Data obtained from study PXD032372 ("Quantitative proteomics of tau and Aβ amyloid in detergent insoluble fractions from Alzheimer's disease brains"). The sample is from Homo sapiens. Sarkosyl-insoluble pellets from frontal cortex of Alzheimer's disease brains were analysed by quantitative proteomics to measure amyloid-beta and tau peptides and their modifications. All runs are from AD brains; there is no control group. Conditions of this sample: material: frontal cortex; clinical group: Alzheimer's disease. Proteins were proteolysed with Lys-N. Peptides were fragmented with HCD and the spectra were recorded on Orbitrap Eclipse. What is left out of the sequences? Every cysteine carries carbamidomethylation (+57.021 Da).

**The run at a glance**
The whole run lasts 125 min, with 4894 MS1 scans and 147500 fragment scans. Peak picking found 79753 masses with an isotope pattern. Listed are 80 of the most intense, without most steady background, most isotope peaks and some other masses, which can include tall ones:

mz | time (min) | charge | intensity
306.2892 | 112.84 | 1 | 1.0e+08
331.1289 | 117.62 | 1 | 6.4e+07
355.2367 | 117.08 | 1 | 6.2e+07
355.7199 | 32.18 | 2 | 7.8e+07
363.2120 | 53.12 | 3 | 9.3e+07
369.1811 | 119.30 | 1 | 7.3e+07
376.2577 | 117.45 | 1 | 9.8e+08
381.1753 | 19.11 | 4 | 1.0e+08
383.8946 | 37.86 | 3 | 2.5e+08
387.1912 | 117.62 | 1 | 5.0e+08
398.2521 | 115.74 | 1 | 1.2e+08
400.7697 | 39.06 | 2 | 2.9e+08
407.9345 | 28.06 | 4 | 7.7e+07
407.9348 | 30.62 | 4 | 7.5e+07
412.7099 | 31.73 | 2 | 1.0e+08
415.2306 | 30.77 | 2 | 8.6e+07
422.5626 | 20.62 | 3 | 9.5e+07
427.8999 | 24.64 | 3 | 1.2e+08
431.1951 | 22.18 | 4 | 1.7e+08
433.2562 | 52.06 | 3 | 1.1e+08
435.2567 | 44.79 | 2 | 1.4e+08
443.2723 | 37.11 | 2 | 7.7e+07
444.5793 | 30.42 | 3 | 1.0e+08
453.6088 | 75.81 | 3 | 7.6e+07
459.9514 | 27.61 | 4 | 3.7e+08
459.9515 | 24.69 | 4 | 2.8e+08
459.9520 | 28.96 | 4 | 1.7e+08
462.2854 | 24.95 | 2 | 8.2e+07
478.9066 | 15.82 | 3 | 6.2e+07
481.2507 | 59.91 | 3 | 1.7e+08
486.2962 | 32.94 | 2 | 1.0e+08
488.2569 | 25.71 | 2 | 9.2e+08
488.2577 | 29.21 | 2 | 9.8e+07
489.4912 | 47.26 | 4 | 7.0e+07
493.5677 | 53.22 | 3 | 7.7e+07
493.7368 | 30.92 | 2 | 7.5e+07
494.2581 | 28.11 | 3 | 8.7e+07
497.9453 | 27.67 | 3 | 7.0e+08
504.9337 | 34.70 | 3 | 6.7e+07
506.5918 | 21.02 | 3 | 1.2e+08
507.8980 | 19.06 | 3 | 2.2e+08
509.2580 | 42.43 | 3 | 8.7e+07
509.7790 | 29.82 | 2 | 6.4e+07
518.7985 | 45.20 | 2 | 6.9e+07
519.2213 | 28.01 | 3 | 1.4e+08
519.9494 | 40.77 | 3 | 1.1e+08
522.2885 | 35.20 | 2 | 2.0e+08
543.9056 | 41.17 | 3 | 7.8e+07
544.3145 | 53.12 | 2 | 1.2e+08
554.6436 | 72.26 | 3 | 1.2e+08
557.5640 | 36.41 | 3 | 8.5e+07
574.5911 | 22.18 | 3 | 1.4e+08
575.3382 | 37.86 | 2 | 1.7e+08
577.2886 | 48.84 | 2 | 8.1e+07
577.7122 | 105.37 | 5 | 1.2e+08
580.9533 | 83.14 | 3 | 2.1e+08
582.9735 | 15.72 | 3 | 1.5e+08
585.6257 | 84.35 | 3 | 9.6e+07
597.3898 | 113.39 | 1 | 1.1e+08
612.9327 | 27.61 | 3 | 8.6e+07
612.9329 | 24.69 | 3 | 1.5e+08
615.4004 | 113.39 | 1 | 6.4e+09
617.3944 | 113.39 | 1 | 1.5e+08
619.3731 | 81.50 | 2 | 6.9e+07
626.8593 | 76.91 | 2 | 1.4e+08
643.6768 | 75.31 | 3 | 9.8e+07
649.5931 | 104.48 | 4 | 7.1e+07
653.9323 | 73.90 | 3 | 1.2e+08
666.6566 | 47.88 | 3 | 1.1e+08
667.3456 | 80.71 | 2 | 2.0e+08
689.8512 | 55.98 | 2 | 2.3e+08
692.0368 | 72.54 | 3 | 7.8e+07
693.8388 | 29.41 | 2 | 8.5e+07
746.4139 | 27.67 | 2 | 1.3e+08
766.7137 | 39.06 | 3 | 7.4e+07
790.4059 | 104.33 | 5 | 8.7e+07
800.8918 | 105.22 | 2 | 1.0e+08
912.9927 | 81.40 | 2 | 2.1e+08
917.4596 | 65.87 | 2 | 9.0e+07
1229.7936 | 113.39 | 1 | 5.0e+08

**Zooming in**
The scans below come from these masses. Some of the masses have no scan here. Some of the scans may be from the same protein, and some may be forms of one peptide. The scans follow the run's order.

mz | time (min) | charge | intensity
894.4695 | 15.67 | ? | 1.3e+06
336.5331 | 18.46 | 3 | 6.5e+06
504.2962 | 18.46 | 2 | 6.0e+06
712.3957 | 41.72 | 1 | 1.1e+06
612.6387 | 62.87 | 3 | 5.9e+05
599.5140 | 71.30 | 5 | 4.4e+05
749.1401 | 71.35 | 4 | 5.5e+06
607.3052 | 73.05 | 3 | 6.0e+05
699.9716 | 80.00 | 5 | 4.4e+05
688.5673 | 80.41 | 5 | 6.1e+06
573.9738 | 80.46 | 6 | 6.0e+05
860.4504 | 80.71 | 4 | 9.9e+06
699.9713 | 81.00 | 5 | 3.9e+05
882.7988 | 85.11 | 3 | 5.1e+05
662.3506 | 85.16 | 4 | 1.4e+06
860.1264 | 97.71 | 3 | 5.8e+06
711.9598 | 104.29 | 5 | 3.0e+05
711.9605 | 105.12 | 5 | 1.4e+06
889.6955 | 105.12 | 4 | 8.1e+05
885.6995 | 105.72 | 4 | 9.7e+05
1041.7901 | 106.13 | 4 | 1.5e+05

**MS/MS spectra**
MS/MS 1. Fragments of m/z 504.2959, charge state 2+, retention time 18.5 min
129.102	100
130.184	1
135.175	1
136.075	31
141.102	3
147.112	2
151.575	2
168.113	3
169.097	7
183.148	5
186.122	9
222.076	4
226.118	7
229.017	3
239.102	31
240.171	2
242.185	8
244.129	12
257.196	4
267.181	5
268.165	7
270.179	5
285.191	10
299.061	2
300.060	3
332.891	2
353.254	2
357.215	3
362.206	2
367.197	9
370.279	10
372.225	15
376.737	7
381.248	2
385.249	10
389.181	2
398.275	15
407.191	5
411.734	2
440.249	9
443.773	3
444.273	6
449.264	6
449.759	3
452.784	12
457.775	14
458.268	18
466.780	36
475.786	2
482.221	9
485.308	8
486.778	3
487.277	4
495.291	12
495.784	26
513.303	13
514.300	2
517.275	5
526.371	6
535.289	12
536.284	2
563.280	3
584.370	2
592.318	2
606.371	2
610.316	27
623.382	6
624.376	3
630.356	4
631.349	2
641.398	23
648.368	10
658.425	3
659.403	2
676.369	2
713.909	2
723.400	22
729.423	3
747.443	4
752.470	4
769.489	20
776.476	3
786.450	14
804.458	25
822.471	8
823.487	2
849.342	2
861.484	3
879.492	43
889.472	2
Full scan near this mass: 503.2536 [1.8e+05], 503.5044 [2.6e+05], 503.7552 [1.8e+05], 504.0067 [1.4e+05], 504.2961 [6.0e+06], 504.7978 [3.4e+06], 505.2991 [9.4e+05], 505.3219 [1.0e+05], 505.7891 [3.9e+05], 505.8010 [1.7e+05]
Top hit: KGVIKDKYG (99%)
From: Gamma-enolase (ENO2, P09104)
Marked peaks: 239.102 (y2), 367.197 (y3), 482.221 (y4), 610.316 (y5), 723.400 (y6), 362.206 (y6^2+), 822.471 (y7), 411.734 (y7^2+), 879.492 (y8), 440.249 (y8^2+), 186.122 (b2), 285.191 (b3), 398.275 (b4), 526.371 (b5), 641.398 (b6), 769.489 (b7), 385.249 (b7^2+), 466.780 (b8^2+), 804.458 (y7-18), 861.484 (y8-18), 168.113 (b2-18), 169.097 (b2-17), 267.181 (b3-18), 268.165 (b3-17), 381.248 (b4-17), 623.382 (b6-18), 624.376 (b6-17), 752.470 (b7-17), 376.737 (b7-17^2+), 457.775 (b8-18^2+), 458.268 (b8-17^2+), 257.196 (a3), 370.279 (a4), 495.291 (precursor-18^2+), 495.784 (precursor-17^2+), 242.185 (internal IK), 244.129 (internal KD), 270.179 (internal GVI), 357.215 (internal IKD), 372.225 (internal KDK), 407.191 (internal DKY), 485.308 (internal IKDK), 535.289 (internal KDKY), 136.075 (immonium Y)

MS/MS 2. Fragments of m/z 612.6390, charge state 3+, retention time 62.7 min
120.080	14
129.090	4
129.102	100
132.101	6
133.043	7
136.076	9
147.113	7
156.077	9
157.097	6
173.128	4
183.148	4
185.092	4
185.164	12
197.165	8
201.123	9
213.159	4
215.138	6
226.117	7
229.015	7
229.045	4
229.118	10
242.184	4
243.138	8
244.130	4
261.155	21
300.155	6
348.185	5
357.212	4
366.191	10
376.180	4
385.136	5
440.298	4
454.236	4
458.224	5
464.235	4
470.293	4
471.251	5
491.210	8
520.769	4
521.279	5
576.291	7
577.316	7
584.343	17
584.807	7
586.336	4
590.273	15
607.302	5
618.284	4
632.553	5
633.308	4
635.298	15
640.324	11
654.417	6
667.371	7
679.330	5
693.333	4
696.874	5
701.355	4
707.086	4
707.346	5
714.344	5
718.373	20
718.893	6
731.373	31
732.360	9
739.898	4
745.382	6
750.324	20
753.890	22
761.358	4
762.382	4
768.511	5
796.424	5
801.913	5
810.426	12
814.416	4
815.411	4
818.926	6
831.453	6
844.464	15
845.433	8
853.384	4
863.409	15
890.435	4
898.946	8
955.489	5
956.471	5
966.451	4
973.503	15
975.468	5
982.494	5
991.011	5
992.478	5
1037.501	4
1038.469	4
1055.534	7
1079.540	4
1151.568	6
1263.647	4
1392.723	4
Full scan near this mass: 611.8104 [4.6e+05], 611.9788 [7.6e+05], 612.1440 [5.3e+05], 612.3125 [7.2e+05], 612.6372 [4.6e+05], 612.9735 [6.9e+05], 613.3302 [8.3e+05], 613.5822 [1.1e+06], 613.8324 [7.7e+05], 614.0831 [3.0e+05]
Top hit: KLDNLM[Oxidation]LELDGTENKS (99%)
From: Gamma-enolase (ENO2, P09104)
Marked peaks: 348.185 (y3), 635.298 (y6), 750.324 (y7), 863.409 (y8), 242.184 (b2), 357.212 (b3), 471.251 (b4), 584.343 (b5), 731.373 (b6), 366.191 (b6^2+), 844.464 (b7), 973.503 (b8), 454.236 (b4-17), 667.371 (b6-64), 714.344 (b6-17), 955.489 (b8-18), 956.471 (b8-17)
Another precursor seems to contribute: KLVEALCAEHQINLIKVDDNK/4 at m/z 613.33, with 147.113 (y1), 261.155 (y2), 376.180 (y3), 470.293 (b4), 491.210 (y4), 590.273 (y5), 654.417 (b6), 718.373 (y6), 831.453 (y7), 1392.723 (b12)

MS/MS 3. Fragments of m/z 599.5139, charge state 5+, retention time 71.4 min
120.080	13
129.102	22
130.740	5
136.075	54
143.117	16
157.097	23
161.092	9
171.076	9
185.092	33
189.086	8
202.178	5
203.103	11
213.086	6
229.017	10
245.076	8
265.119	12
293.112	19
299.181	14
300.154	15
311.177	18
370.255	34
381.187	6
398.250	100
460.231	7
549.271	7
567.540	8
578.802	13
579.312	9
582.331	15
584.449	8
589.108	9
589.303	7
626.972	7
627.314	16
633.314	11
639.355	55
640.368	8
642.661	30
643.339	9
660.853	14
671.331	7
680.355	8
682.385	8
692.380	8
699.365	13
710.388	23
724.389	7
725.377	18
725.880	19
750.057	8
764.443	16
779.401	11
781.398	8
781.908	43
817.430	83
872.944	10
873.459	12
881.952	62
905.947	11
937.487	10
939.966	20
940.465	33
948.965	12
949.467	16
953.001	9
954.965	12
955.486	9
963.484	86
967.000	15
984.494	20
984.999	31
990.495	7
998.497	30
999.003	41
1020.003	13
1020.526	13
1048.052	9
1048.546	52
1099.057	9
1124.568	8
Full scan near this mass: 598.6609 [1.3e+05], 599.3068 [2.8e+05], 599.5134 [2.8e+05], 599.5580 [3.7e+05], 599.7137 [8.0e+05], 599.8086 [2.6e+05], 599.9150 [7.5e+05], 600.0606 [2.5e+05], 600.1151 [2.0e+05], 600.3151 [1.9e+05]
Top hit: RAAVPSGASTGIYEALELRDGDKQRYLG (99%)
From: Gamma-enolase (ENO2, P09104)
Marked peaks: 764.443 (y6), 660.853 (y11^2+), 725.377 (y12^2+), 781.908 (y13^2+), 817.430 (y14^2+), 881.952 (y15^2+), 963.484 (y16^2+), 642.661 (y16^3+), 680.355 (y17^3+), 1048.546 (y18^2+), 699.365 (y18^3+), 1099.057 (y19^2+), 299.181 (b3), 398.250 (b4), 582.331 (b6), 639.355 (b7), 710.388 (b8), 955.486 (b11), 460.231 (y8-17^2+), 872.944 (y15-18^2+), 873.459 (y15-17^2+), 954.965 (y16-17^2+), 311.177 (b7-18^2+), 692.380 (b8-18), 779.401 (b9-18), 937.487 (b11-18), 1020.526 (b20-18^2+), 370.255 (a4), 157.097 (internal PS-28), 161.092 (internal ST-28), 171.076 (internal ST-18), 185.092 (internal PS), 189.086 (internal ST), 265.119 (internal YE-28), 293.112 (internal YE), 136.075 (immonium Y), 725.880 (y12^2+ isotope)

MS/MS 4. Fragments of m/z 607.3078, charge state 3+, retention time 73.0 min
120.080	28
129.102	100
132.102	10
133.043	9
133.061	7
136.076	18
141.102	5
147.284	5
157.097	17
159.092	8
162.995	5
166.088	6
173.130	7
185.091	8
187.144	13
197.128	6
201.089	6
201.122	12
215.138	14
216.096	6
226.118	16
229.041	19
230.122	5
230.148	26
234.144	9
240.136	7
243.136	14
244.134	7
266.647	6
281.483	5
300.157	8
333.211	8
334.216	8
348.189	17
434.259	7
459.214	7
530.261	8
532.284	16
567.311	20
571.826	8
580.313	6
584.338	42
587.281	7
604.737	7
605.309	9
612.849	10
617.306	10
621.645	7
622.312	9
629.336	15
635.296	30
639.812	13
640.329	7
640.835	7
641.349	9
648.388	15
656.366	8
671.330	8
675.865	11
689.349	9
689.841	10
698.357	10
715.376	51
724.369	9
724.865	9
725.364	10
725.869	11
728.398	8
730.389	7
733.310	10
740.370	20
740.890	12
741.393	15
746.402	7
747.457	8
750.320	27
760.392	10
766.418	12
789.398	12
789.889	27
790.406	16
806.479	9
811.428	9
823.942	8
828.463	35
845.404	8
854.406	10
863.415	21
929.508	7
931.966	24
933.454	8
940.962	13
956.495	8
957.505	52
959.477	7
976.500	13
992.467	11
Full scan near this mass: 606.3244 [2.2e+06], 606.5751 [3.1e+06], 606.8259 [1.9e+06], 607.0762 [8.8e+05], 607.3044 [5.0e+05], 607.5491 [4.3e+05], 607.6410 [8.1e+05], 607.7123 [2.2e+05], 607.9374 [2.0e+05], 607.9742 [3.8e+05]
Relative to scan 2, the neutral mass is about 15.99 Da lighter. Recurring here: that scan's b5, y3, y6, y7 and y8. Moved by the same mass: that scan's b6 to 715.376, b7 to 828.463, b8 to 957.505.
Top hit: KLDNLMLELDGTENKS (99%)
From: Gamma-enolase (ENO2, P09104)
Marked peaks: 234.144 (y2), 348.189 (y3), 635.296 (y6), 750.320 (y7), 863.415 (y8), 992.467 (y9), 584.338 (b5), 715.376 (b6), 828.463 (b7), 957.505 (b8), 459.214 (y4-18), 733.310 (y7-17), 845.404 (y8-18), 567.311 (b5-17), 698.357 (b6-17), 811.428 (b7-17), 929.508 (a8)

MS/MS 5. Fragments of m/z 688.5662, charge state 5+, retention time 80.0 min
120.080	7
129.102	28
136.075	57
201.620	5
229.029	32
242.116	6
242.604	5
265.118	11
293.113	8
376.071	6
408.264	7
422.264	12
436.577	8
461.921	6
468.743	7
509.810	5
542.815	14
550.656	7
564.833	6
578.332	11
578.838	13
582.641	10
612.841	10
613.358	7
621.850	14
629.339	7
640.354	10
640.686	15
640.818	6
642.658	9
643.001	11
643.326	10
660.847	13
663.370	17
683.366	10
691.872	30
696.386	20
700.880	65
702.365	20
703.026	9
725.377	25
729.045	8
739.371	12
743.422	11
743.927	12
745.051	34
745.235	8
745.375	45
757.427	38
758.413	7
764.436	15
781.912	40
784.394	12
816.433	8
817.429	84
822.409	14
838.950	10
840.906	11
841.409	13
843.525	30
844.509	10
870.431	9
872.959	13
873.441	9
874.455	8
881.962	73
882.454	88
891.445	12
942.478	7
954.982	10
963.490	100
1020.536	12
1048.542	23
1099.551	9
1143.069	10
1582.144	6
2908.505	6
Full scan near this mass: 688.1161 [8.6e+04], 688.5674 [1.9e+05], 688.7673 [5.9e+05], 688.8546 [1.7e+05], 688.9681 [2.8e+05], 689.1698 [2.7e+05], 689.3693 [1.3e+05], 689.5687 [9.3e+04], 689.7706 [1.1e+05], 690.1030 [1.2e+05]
Relative to scan 3, this peptide measures about 445.26 Da heavier. Shared peaks include that scan's y11^2+, y12^2+, y13^2+, y14^2+, y15^2+, y16^2+, y16^3+ and y18^2+. Moved by the same mass: that scan's b4 to 843.525 (b8 here).
Top hit: KGLFRAAVPSGASTGIYEALELRDGDKQRYLG (90%)
From: Gamma-enolase (ENO2, P09104)
Marked peaks: 764.436 (y6), 468.743 (y8^2+), 660.847 (y11^2+), 725.377 (y12^2+), 781.912 (y13^2+), 817.429 (y14^2+), 881.962 (y15^2+), 963.490 (y16^2+), 642.658 (y16^3+), 1048.542 (y18^2+), 843.525 (b8), 422.264 (b8^2+), 542.815 (b11^2+), 578.332 (b12^2+), 621.850 (b13^2+), 700.880 (b15^2+), 757.427 (b16^2+), 838.950 (b17^2+), 872.959 (y15-18^2+), 873.441 (y15-17^2+), 954.982 (y16-17^2+), 612.841 (b13-18^2+), 663.370 (b14-18^2+), 691.872 (b15-18^2+), 265.118 (internal YE-28), 293.113 (internal YE), 120.080 (immonium F), 136.075 (immonium Y), 578.838 (b12^2+ isotope)

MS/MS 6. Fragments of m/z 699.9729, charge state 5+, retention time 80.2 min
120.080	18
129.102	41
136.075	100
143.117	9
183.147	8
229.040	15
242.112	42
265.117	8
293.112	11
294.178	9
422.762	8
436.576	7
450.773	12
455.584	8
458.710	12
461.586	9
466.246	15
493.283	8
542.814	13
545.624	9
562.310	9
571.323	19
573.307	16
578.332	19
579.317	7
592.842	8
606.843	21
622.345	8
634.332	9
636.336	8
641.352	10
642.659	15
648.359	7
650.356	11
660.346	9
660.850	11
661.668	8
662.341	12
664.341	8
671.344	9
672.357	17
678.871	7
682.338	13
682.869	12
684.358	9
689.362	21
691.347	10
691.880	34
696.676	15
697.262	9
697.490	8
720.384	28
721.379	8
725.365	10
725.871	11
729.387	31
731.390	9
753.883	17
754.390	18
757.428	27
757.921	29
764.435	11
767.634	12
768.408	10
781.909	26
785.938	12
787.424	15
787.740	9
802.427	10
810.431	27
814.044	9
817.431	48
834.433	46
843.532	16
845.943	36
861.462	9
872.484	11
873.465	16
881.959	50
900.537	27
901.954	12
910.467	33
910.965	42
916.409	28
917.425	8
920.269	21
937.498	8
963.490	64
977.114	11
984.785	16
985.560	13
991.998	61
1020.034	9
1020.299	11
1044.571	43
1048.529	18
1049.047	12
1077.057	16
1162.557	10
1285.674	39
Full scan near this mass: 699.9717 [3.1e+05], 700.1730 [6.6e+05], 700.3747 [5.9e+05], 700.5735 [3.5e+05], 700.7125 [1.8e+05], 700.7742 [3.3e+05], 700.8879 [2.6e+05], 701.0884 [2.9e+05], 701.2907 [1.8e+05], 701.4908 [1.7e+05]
Top hit: unassigned

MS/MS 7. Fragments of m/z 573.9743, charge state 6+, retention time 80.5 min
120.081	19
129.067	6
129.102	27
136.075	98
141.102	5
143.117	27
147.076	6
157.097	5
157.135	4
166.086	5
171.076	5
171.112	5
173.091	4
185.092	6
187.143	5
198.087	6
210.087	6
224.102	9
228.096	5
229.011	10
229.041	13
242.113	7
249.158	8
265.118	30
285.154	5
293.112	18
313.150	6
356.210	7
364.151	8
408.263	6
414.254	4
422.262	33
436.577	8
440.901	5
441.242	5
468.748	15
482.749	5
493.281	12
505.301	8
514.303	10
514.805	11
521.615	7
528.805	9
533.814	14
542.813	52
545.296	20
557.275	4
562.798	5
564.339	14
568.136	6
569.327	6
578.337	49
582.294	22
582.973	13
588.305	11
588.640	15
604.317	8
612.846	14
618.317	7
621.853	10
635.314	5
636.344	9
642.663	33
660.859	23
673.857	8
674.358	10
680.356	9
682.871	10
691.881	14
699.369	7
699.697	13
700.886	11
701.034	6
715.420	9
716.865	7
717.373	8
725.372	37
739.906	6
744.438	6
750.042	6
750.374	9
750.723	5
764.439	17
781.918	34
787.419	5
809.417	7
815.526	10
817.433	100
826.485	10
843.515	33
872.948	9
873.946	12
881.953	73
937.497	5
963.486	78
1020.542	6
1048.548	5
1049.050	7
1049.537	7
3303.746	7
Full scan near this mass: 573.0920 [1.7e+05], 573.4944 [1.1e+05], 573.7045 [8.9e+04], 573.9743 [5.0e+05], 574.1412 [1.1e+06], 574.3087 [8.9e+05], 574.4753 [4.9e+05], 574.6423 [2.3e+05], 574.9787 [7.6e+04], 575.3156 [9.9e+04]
Same neutral mass as scan 5, in a different charge state and at about the same time. Recurring here: scan 5's y11^2+, y12^2+, y13^2+, y14^2+, y15^2+, y16^2+, y16^3+ and y18^2+.
Top hit: KGLFRAAVPSGASTGIYEALELRDGDKQRYLG (99%)
From: Gamma-enolase (ENO2, P09104)
Marked peaks: 636.344 (y5), 764.439 (y6), 468.748 (y8^2+), 604.317 (y10^2+), 660.859 (y11^2+), 440.901 (y11^3+), 725.372 (y12^2+), 781.918 (y13^2+), 521.615 (y13^3+), 817.433 (y14^2+), 545.296 (y14^3+), 881.953 (y15^2+), 588.305 (y15^3+), 963.486 (y16^2+), 642.663 (y16^3+), 680.356 (y17^3+), 1048.548 (y18^2+), 699.369 (y18^3+), 744.438 (b7), 843.515 (b8), 422.262 (b8^2+), 514.303 (b10^2+), 542.813 (b11^2+), 578.337 (b12^2+), 621.853 (b13^2+), 700.886 (b15^2+), 171.112 (y2-18), 716.865 (y12-17^2+), 872.948 (y15-18^2+), 141.102 (b3-18^2+), 826.485 (b8-17), 505.301 (b10-18^2+), 533.814 (b11-18^2+), 569.327 (b12-18^2+), 612.846 (b13-18^2+), 691.881 (b15-18^2+), 815.526 (a8), 129.067 (internal GA), 157.097 (internal PS-28), 185.092 (internal PS), 224.102 (internal PSG-18), 242.113 (internal PSG), 265.118 (internal YE-28), 293.112 (internal YE), 313.150 (internal PSGA), 364.151 (internal YEA), 120.081 (immonium F), 136.075 (immonium Y), 514.805 (b10^2+ isotope), 588.640 (y15^3+ isotope), 699.697 (y18^3+ isotope), 717.373 (y12-17^2+ isotope), 1049.050 (y18^2+ isotope)

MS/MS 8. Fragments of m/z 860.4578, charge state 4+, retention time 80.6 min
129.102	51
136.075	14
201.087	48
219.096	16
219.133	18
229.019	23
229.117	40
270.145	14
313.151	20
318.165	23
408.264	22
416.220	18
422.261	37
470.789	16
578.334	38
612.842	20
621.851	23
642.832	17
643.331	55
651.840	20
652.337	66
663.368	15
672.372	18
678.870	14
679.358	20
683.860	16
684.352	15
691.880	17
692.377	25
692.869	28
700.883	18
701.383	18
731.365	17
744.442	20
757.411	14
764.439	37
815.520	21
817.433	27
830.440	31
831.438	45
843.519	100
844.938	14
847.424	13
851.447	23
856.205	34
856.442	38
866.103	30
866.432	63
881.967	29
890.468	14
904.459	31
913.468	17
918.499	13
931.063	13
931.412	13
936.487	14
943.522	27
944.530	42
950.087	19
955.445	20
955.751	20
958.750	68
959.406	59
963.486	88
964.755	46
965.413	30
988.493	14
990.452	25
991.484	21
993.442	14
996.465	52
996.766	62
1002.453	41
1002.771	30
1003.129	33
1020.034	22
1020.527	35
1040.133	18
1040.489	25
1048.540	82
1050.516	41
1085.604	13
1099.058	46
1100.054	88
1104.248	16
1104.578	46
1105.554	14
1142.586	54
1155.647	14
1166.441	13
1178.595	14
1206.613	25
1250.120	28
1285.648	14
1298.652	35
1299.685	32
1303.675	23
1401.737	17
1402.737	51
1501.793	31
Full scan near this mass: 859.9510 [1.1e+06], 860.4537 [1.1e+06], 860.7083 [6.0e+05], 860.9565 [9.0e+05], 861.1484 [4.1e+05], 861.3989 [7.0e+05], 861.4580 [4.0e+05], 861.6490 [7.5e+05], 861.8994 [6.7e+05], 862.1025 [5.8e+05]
The same neutral mass as scan 7, in a different charge state and at about the same time. The peaks in common include that scan's b12^2+, b13^2+, b15^2+, y6, y14^2+, y15^2+, y16^2+ and y18^2+.
Top hit: KGLFRAAVPSGASTGIYEALELRDGDKQRYLG (90%)
From: Gamma-enolase (ENO2, P09104)
Marked peaks: 764.439 (y6), 936.487 (y8), 817.433 (y14^2+), 881.967 (y15^2+), 963.486 (y16^2+), 1020.034 (y17^2+), 1048.540 (y18^2+), 1099.058 (y19^2+), 1142.586 (y20^2+), 1206.613 (y22^2+), 1250.120 (y23^2+), 1298.652 (y24^2+), 866.103 (y24^3+), 1104.248 (y31^3+), 744.442 (b7), 843.519 (b8), 422.261 (b8^2+), 470.789 (b9^2+), 1155.647 (b12), 578.334 (b12^2+), 621.851 (b13^2+), 672.372 (b14^2+), 700.883 (b15^2+), 1303.675 (y11-17), 651.840 (y11-18^2+), 652.337 (y11-17^2+), 612.842 (b13-18^2+), 663.368 (b14-18^2+), 691.880 (b15-18^2+), 692.377 (b15-17^2+), 830.440 (b17-17^2+), 815.520 (a8), 856.205 (precursor-17^4+), 313.151 (internal PSGA), 136.075 (immonium Y), 701.383 (b15^2+ isotope), 866.432 (y24^3+ isotope), 1104.578 (y31^3+ isotope)
Another precursor seems to contribute: KESAPFAVIGSNTVVEA/2 at m/z 859.95, with 219.096 (y2), 318.165 (y3), 731.365 (b7), 943.522 (b9), 1401.737 (b14)

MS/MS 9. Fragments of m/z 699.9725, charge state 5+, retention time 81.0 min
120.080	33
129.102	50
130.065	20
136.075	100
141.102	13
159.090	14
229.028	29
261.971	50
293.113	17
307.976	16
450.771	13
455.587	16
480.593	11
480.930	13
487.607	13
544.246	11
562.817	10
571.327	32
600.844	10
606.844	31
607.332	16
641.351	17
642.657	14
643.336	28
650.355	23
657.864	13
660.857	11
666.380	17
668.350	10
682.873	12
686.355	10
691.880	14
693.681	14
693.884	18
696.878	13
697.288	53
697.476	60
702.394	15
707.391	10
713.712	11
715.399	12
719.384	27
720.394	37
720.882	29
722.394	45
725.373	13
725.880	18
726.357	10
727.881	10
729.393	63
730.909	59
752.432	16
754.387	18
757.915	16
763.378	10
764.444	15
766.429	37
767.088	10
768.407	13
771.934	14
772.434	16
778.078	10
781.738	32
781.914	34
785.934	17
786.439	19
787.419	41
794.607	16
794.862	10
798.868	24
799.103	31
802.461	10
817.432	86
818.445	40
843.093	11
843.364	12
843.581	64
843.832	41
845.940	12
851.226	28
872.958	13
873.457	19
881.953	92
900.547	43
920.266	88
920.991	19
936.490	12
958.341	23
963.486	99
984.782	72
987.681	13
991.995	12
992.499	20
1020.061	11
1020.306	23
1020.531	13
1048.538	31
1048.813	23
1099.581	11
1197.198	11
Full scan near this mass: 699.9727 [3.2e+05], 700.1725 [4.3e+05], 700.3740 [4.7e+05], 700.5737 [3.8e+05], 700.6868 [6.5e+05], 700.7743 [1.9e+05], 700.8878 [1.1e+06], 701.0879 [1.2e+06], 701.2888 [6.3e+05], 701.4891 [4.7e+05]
Top hit: no confident match

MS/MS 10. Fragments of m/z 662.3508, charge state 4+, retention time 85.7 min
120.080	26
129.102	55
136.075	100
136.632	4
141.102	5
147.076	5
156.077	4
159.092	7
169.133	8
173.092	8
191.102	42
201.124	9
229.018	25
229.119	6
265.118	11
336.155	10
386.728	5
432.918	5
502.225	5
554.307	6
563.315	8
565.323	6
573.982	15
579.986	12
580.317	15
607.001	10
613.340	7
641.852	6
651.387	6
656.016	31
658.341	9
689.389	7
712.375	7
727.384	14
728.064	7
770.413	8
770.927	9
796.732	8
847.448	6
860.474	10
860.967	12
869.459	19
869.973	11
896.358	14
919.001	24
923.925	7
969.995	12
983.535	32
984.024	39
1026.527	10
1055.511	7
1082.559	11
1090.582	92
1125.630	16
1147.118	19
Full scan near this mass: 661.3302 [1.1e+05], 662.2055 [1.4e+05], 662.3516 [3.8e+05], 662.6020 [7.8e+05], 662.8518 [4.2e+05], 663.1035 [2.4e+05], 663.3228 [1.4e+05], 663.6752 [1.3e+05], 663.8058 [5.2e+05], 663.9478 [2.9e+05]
Top hit: KIWAREILDSRGNPTVEVDLYTA (90%)
From: Gamma-enolase (ENO2, P09104)
Marked peaks: 191.102 (y2), 1125.630 (b9), 563.315 (b9^2+), 770.413 (b13^2+), 869.459 (b15^2+), 579.986 (b15^3+), 919.001 (b16^2+), 983.535 (b17^2+), 656.016 (b17^3+), 1090.582 (b19^2+), 727.384 (b19^3+), 1147.118 (b20^2+), 173.092 (y2-18), 336.155 (y3-18), 554.307 (b9-18^2+), 860.474 (b15-18^2+), 860.967 (b15-17^2+), 201.124 (internal TV), 229.119 (internal LD), 265.118 (internal YT), 136.075 (immonium Y), 159.092 (immonium W), 580.317 (b15^3+ isotope)

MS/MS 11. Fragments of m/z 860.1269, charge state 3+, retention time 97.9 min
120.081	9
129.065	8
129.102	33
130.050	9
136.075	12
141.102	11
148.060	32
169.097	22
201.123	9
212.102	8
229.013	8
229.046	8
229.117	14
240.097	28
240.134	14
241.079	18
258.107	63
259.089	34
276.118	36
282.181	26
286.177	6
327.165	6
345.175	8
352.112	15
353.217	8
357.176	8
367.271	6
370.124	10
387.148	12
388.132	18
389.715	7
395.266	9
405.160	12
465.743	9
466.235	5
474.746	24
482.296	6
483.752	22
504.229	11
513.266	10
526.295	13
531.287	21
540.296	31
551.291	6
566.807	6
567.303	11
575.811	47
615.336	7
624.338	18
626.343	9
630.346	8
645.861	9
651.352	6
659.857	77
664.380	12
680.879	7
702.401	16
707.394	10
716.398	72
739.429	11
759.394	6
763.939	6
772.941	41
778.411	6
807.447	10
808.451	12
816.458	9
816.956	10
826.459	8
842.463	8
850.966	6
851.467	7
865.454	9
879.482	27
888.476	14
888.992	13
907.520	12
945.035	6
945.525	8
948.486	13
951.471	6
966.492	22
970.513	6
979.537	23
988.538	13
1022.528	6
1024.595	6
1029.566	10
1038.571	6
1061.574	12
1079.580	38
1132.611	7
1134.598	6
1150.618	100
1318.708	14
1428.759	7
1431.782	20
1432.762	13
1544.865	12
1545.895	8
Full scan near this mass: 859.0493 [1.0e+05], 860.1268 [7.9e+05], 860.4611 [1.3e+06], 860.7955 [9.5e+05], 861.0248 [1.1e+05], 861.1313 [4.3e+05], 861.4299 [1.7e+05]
Top hit: KAVDHINSTIAPALISSGLSVVEQE (99%)
From: Gamma-enolase (ENO2, P09104)
Marked peaks: 148.060 (y1), 276.118 (y2), 405.160 (y3), 504.229 (y4), 1428.759 (y14), 551.291 (b5), 664.380 (b6), 778.411 (b7), 389.715 (b7^2+), 865.454 (b8), 966.492 (b9), 483.752 (b9^2+), 1079.580 (b10), 540.296 (b10^2+), 1150.618 (b11), 575.811 (b11^2+), 624.338 (b12^2+), 1318.708 (b13), 659.857 (b13^2+), 1431.782 (b14), 716.398 (b14^2+), 1544.865 (b15), 772.941 (b15^2+), 816.458 (b16^2+), 888.476 (b18^2+), 945.035 (b19^2+), 988.538 (b20^2+), 130.050 (y1-18), 258.107 (y2-18), 259.089 (y2-17), 387.148 (y3-18), 388.132 (y3-17), 282.181 (b3-17), 141.102 (b3-18^2+), 948.486 (b9-18), 474.746 (b9-18^2+), 1061.574 (b10-18), 531.287 (b10-18^2+), 1132.611 (b11-18), 566.807 (b11-18^2+), 567.303 (b11-17^2+), 615.336 (b12-18^2+), 651.352 (b13-17^2+), 707.394 (b14-18^2+), 763.939 (b15-18^2+), 807.447 (b16-18^2+), 850.966 (b17-18^2+), 851.467 (b17-17^2+), 879.482 (b18-18^2+), 979.537 (b20-18^2+), 1029.566 (b21-17^2+), 169.097 (internal AP), 201.123 (internal IS), 229.117 (internal VE), 240.134 (internal APA), 286.177 (internal TIA), 345.175 (internal ISSG), 353.217 (internal IAPA), 357.176 (internal VEQ), 395.266 (internal PALI), 482.296 (internal PALIS), 816.956 (b16^2+ isotope)

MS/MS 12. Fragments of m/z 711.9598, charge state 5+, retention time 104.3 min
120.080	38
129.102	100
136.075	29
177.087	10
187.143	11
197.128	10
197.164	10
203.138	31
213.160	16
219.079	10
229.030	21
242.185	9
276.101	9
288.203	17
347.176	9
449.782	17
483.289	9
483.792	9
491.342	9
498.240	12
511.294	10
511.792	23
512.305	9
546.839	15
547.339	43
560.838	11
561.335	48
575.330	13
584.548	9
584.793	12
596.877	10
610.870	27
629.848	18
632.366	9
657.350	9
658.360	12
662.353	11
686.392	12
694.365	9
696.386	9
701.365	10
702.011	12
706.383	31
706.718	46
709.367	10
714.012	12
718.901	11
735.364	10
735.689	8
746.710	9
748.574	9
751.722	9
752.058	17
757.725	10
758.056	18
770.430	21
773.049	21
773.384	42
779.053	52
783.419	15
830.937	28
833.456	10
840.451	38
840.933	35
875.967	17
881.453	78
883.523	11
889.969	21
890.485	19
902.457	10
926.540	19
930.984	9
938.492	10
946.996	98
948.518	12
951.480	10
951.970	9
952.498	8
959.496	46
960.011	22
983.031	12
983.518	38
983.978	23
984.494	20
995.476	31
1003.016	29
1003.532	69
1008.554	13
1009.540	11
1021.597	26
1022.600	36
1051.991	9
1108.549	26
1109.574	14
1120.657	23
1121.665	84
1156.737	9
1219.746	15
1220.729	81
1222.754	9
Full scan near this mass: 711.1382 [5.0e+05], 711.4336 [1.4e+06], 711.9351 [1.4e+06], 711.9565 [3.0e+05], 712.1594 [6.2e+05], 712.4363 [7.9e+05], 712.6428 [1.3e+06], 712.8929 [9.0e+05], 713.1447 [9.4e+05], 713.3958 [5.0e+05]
Top hit: KLAMQEFM[Oxidation]ILPVGAESFRDAM[Oxidation]RLGAEVYHTL (55%)
From: Gamma-enolase (ENO2, P09104), if the peptide is right
Marked peaks: 746.710 (y20^3+), 779.053 (y21^3+), 242.185 (b2), 701.365 (b6), 995.476 (b8), 498.240 (b8^2+), 1108.549 (b9), 881.453 (b16^2+), 120.080 (immonium F), 136.075 (immonium Y)

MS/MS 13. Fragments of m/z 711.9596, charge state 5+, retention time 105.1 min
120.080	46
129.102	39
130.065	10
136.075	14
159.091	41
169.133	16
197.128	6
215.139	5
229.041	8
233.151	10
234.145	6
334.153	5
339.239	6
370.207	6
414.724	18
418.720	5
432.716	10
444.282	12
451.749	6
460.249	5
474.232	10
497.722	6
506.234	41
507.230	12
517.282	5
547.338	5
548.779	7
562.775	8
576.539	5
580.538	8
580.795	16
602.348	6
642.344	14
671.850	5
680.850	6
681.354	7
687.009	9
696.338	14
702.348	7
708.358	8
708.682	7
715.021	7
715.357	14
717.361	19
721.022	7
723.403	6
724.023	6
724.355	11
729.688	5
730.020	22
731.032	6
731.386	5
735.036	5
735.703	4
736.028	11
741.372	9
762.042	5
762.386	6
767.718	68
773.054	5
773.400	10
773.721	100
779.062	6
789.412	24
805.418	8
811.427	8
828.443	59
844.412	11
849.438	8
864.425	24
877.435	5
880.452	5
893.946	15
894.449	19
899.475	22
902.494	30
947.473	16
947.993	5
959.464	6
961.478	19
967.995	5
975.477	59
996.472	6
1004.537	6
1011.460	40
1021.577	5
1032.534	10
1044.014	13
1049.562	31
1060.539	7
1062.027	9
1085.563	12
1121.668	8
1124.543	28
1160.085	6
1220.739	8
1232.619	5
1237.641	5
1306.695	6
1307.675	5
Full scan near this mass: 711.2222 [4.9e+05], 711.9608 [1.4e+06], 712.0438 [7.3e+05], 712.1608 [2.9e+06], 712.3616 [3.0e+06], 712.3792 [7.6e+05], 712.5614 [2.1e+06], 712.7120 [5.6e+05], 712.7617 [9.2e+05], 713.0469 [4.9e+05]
Top hit: KLAM[Oxidation]QEFM[Oxidation]ILPVGAESFRDAMRLGAEVYHTL (90%)
From: Gamma-enolase (ENO2, P09104)
Marked peaks: 233.151 (y2), 370.207 (y3), 680.850 (y12^2+), 1062.027 (y19^2+), 708.358 (y19^3+), 741.372 (y20^3+), 1160.085 (y21^2+), 773.721 (y21^3+), 811.427 (y22^3+), 717.361 (b6), 864.425 (b7), 432.716 (b7^2+), 1011.460 (b8), 506.234 (b8^2+), 1124.543 (b9), 562.775 (b9^2+), 1237.641 (b10), 975.477 (b26^3+), 215.139 (y2-18), 671.850 (y12-18^2+), 497.722 (b8-17^2+), 1060.539 (b9-64), 880.452 (b16-18^2+), 1032.534 (b18-17^2+), 120.080 (immonium F), 136.075 (immonium Y), 681.354 (y12^2+ isotope)

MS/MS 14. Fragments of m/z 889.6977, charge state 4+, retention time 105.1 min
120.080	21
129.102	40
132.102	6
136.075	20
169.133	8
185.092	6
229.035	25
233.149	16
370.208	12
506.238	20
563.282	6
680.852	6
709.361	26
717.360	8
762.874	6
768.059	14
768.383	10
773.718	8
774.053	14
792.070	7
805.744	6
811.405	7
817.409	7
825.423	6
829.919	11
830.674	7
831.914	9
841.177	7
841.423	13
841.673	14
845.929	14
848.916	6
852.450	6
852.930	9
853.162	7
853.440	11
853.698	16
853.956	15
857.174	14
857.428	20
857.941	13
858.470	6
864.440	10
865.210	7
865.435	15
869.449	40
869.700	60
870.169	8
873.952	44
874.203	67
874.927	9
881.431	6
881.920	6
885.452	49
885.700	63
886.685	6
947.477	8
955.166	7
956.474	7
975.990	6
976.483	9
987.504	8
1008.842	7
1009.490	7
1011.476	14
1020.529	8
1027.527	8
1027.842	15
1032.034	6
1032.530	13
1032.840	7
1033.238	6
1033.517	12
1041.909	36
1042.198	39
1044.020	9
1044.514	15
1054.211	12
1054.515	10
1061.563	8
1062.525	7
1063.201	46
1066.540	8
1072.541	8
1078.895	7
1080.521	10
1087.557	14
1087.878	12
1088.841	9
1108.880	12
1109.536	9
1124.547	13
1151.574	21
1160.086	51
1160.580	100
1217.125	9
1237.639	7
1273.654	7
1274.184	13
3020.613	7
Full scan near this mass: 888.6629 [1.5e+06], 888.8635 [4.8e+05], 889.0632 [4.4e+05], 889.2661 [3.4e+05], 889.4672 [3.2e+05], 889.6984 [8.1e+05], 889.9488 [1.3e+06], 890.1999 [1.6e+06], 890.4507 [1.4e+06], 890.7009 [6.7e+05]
The same neutral mass as scan 13, at another charge and at about the same time. Shared peaks include that scan's b8^2+, b9, b10, y2, y3, y12^2+, y21^2+ and y21^3+.
Top hit: KLAM[Oxidation]QEFM[Oxidation]ILPVGAESFRDAMRLGAEVYHTL (90%)
From: Gamma-enolase (ENO2, P09104)
Marked peaks: 132.102 (y1), 233.149 (y2), 370.208 (y3), 680.852 (y12^2+), 1033.517 (y18^2+), 1160.086 (y21^2+), 773.718 (y21^3+), 811.405 (y22^3+), 1032.840 (y27^3+), 717.360 (b6), 864.440 (b7), 1011.476 (b8), 506.238 (b8^2+), 1124.547 (b9), 1237.639 (b10), 845.929 (b15^2+), 881.431 (y15-17^2+), 1151.574 (y21-17^2+), 1032.034 (b18-18^2+), 1032.530 (b18-17^2+), 885.452 (precursor-17^4+), 120.080 (immonium F), 136.075 (immonium Y), 774.053 (y21^3+ isotope), 885.700 (precursor-17^4+ isotope), 1160.580 (y21^2+ isotope)

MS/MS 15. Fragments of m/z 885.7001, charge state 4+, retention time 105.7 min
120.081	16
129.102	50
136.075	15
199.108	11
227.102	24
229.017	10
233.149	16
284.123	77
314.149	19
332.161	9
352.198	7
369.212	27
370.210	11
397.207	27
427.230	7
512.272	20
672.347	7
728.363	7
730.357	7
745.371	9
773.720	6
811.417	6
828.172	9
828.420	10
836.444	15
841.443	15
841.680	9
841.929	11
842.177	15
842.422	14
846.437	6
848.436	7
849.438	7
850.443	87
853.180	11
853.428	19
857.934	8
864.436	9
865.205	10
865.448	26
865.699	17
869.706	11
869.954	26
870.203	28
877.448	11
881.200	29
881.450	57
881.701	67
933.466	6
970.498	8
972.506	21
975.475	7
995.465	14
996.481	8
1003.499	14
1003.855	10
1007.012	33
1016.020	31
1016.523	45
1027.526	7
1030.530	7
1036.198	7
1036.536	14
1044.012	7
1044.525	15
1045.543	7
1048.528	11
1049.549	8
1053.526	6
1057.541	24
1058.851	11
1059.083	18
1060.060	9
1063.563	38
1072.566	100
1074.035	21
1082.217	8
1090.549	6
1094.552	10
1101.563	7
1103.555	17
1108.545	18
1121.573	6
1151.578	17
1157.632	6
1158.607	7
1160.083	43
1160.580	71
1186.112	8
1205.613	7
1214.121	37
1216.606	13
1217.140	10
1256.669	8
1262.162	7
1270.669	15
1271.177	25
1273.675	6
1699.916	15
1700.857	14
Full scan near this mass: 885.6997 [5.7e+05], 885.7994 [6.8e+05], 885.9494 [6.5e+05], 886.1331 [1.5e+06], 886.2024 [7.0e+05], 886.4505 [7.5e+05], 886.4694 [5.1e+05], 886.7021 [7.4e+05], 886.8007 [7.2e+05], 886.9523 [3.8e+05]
Compared with scan 13, the neutral mass is about 15.99 Da lighter. Shared peaks include that scan's y2, y3, y21^2+, y21^3+ and y22^3+. Shifted by that mass: scan 13's b7 to 848.436, b8 to 995.465, b9 to 1108.545.
Top hit: KLAMQEFM[Oxidation]ILPVGAESFRDAMRLGAEVYHTL (65%); else KLAM[Oxidation]QEFMILPVGAESFRDAMRLGAEVYHTL (25%)
From: Gamma-enolase (ENO2, P09104)
Marked peaks under the best match: 233.149 (y2), 370.210 (y3), 1158.607 (y10), 933.466 (y16^2+), 1160.083 (y21^2+), 773.720 (y21^3+), 1216.606 (y22^2+), 811.417 (y22^3+), 848.436 (b7), 995.465 (b8), 1108.545 (b9), 881.450 (b16^2+), 1090.549 (b19^2+), 1057.541 (b28^3+), 352.198 (y3-18), 672.347 (y12-17^2+), 1151.578 (y21-17^2+), 427.230 (b4-17), 1157.632 (b10-64), 869.706 (precursor-64^4+), 881.200 (precursor-18^4+), 120.081 (immonium F), 136.075 (immonium Y), 849.438 (b7 isotope), 869.954 (precursor-64^4+ isotope), 870.203 (precursor-64^4+ 2nd isotope), 1160.580 (y21^2+ isotope)

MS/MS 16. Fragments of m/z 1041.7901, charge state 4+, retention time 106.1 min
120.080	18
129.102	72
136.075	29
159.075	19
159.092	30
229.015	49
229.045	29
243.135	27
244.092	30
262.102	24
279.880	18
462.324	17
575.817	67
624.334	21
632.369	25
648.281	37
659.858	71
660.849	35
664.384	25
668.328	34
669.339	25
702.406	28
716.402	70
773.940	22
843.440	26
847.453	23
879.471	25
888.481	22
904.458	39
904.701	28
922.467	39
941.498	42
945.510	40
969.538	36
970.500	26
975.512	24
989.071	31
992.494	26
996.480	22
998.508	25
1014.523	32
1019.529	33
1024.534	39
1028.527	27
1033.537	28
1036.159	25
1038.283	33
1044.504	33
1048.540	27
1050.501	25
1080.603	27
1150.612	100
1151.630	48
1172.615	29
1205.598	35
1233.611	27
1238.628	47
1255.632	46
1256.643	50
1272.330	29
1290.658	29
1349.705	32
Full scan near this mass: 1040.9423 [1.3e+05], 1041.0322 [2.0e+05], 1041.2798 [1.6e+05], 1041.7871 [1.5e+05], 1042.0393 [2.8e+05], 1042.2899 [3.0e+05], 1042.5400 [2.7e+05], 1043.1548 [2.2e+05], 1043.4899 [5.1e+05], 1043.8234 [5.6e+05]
Against scan 11, this peptide measures about 1585.77 Da heavier. The peaks in common include scan 11's b6, b11, b11^2+, b12^2+, b13^2+, b14^2+ and b18^2+.
Top hit: KAVDHINSTIAPALISSGLSVVEQEKLDNLMLELDGTEN (60%)
From: Gamma-enolase (ENO2, P09104), if the peptide is right
Marked peaks: 262.102 (y2), 648.281 (y6), 664.384 (b6), 1150.612 (b11), 575.817 (b11^2+), 624.334 (b12^2+), 659.858 (b13^2+), 716.402 (b14^2+), 888.481 (b18^2+), 244.092 (y2-18), 847.453 (b8-18), 879.471 (b18-18^2+)

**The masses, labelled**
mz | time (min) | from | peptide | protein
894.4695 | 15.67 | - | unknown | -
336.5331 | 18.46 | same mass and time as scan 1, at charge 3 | KGVIKDKYG | ENO2
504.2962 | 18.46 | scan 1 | KGVIKDKYG | ENO2
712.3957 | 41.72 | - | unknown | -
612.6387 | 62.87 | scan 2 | KLDNLM[Oxidation]LELDGTENKS | ENO2
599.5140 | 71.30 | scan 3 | RAAVPSGASTGIYEALELRDGDKQRYLG | ENO2
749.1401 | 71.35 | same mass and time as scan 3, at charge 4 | RAAVPSGASTGIYEALELRDGDKQRYLG | ENO2
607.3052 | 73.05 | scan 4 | KLDNLMLELDGTENKS | ENO2
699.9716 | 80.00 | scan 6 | unknown | -
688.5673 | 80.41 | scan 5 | KGLFRAAVPSGASTGIYEALELRDGDKQRYLG | ENO2
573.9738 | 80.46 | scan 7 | KGLFRAAVPSGASTGIYEALELRDGDKQRYLG | ENO2
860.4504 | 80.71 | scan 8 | KGLFRAAVPSGASTGIYEALELRDGDKQRYLG | ENO2
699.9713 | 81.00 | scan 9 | unknown | -
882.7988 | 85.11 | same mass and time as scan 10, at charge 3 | KIWAREILDSRGNPTVEVDLYTA | ENO2
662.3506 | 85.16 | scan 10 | KIWAREILDSRGNPTVEVDLYTA | ENO2
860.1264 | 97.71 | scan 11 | KAVDHINSTIAPALISSGLSVVEQE | ENO2
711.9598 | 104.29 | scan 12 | KLAMQEFM[Oxidation]ILPVGAESFRDAM[Oxidation]RLGAEVYHTL (uncertain) | ENO2, if the peptide is right
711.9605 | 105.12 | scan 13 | KLAM[Oxidation]QEFM[Oxidation]ILPVGAESFRDAMRLGAEVYHTL | ENO2
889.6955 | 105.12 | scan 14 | KLAM[Oxidation]QEFM[Oxidation]ILPVGAESFRDAMRLGAEVYHTL | ENO2
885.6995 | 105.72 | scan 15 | KLAMQEFM[Oxidation]ILPVGAESFRDAMRLGAEVYHTL (site uncertain) | ENO2
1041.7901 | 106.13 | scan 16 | KAVDHINSTIAPALISSGLSVVEQEKLDNLMLELDGTEN (uncertain) | ENO2, if the peptide is right

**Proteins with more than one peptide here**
- Scans 1, 2, 3, 4, 5, 7, 8, 10, 11, 13, 14 and 15: 7 peptides of Gamma-enolase (ENO2, P09104). These scans cover residues 5-59, 64-104 and 162-201 of its 434 residues. Scans 12 and 16 may belong here too.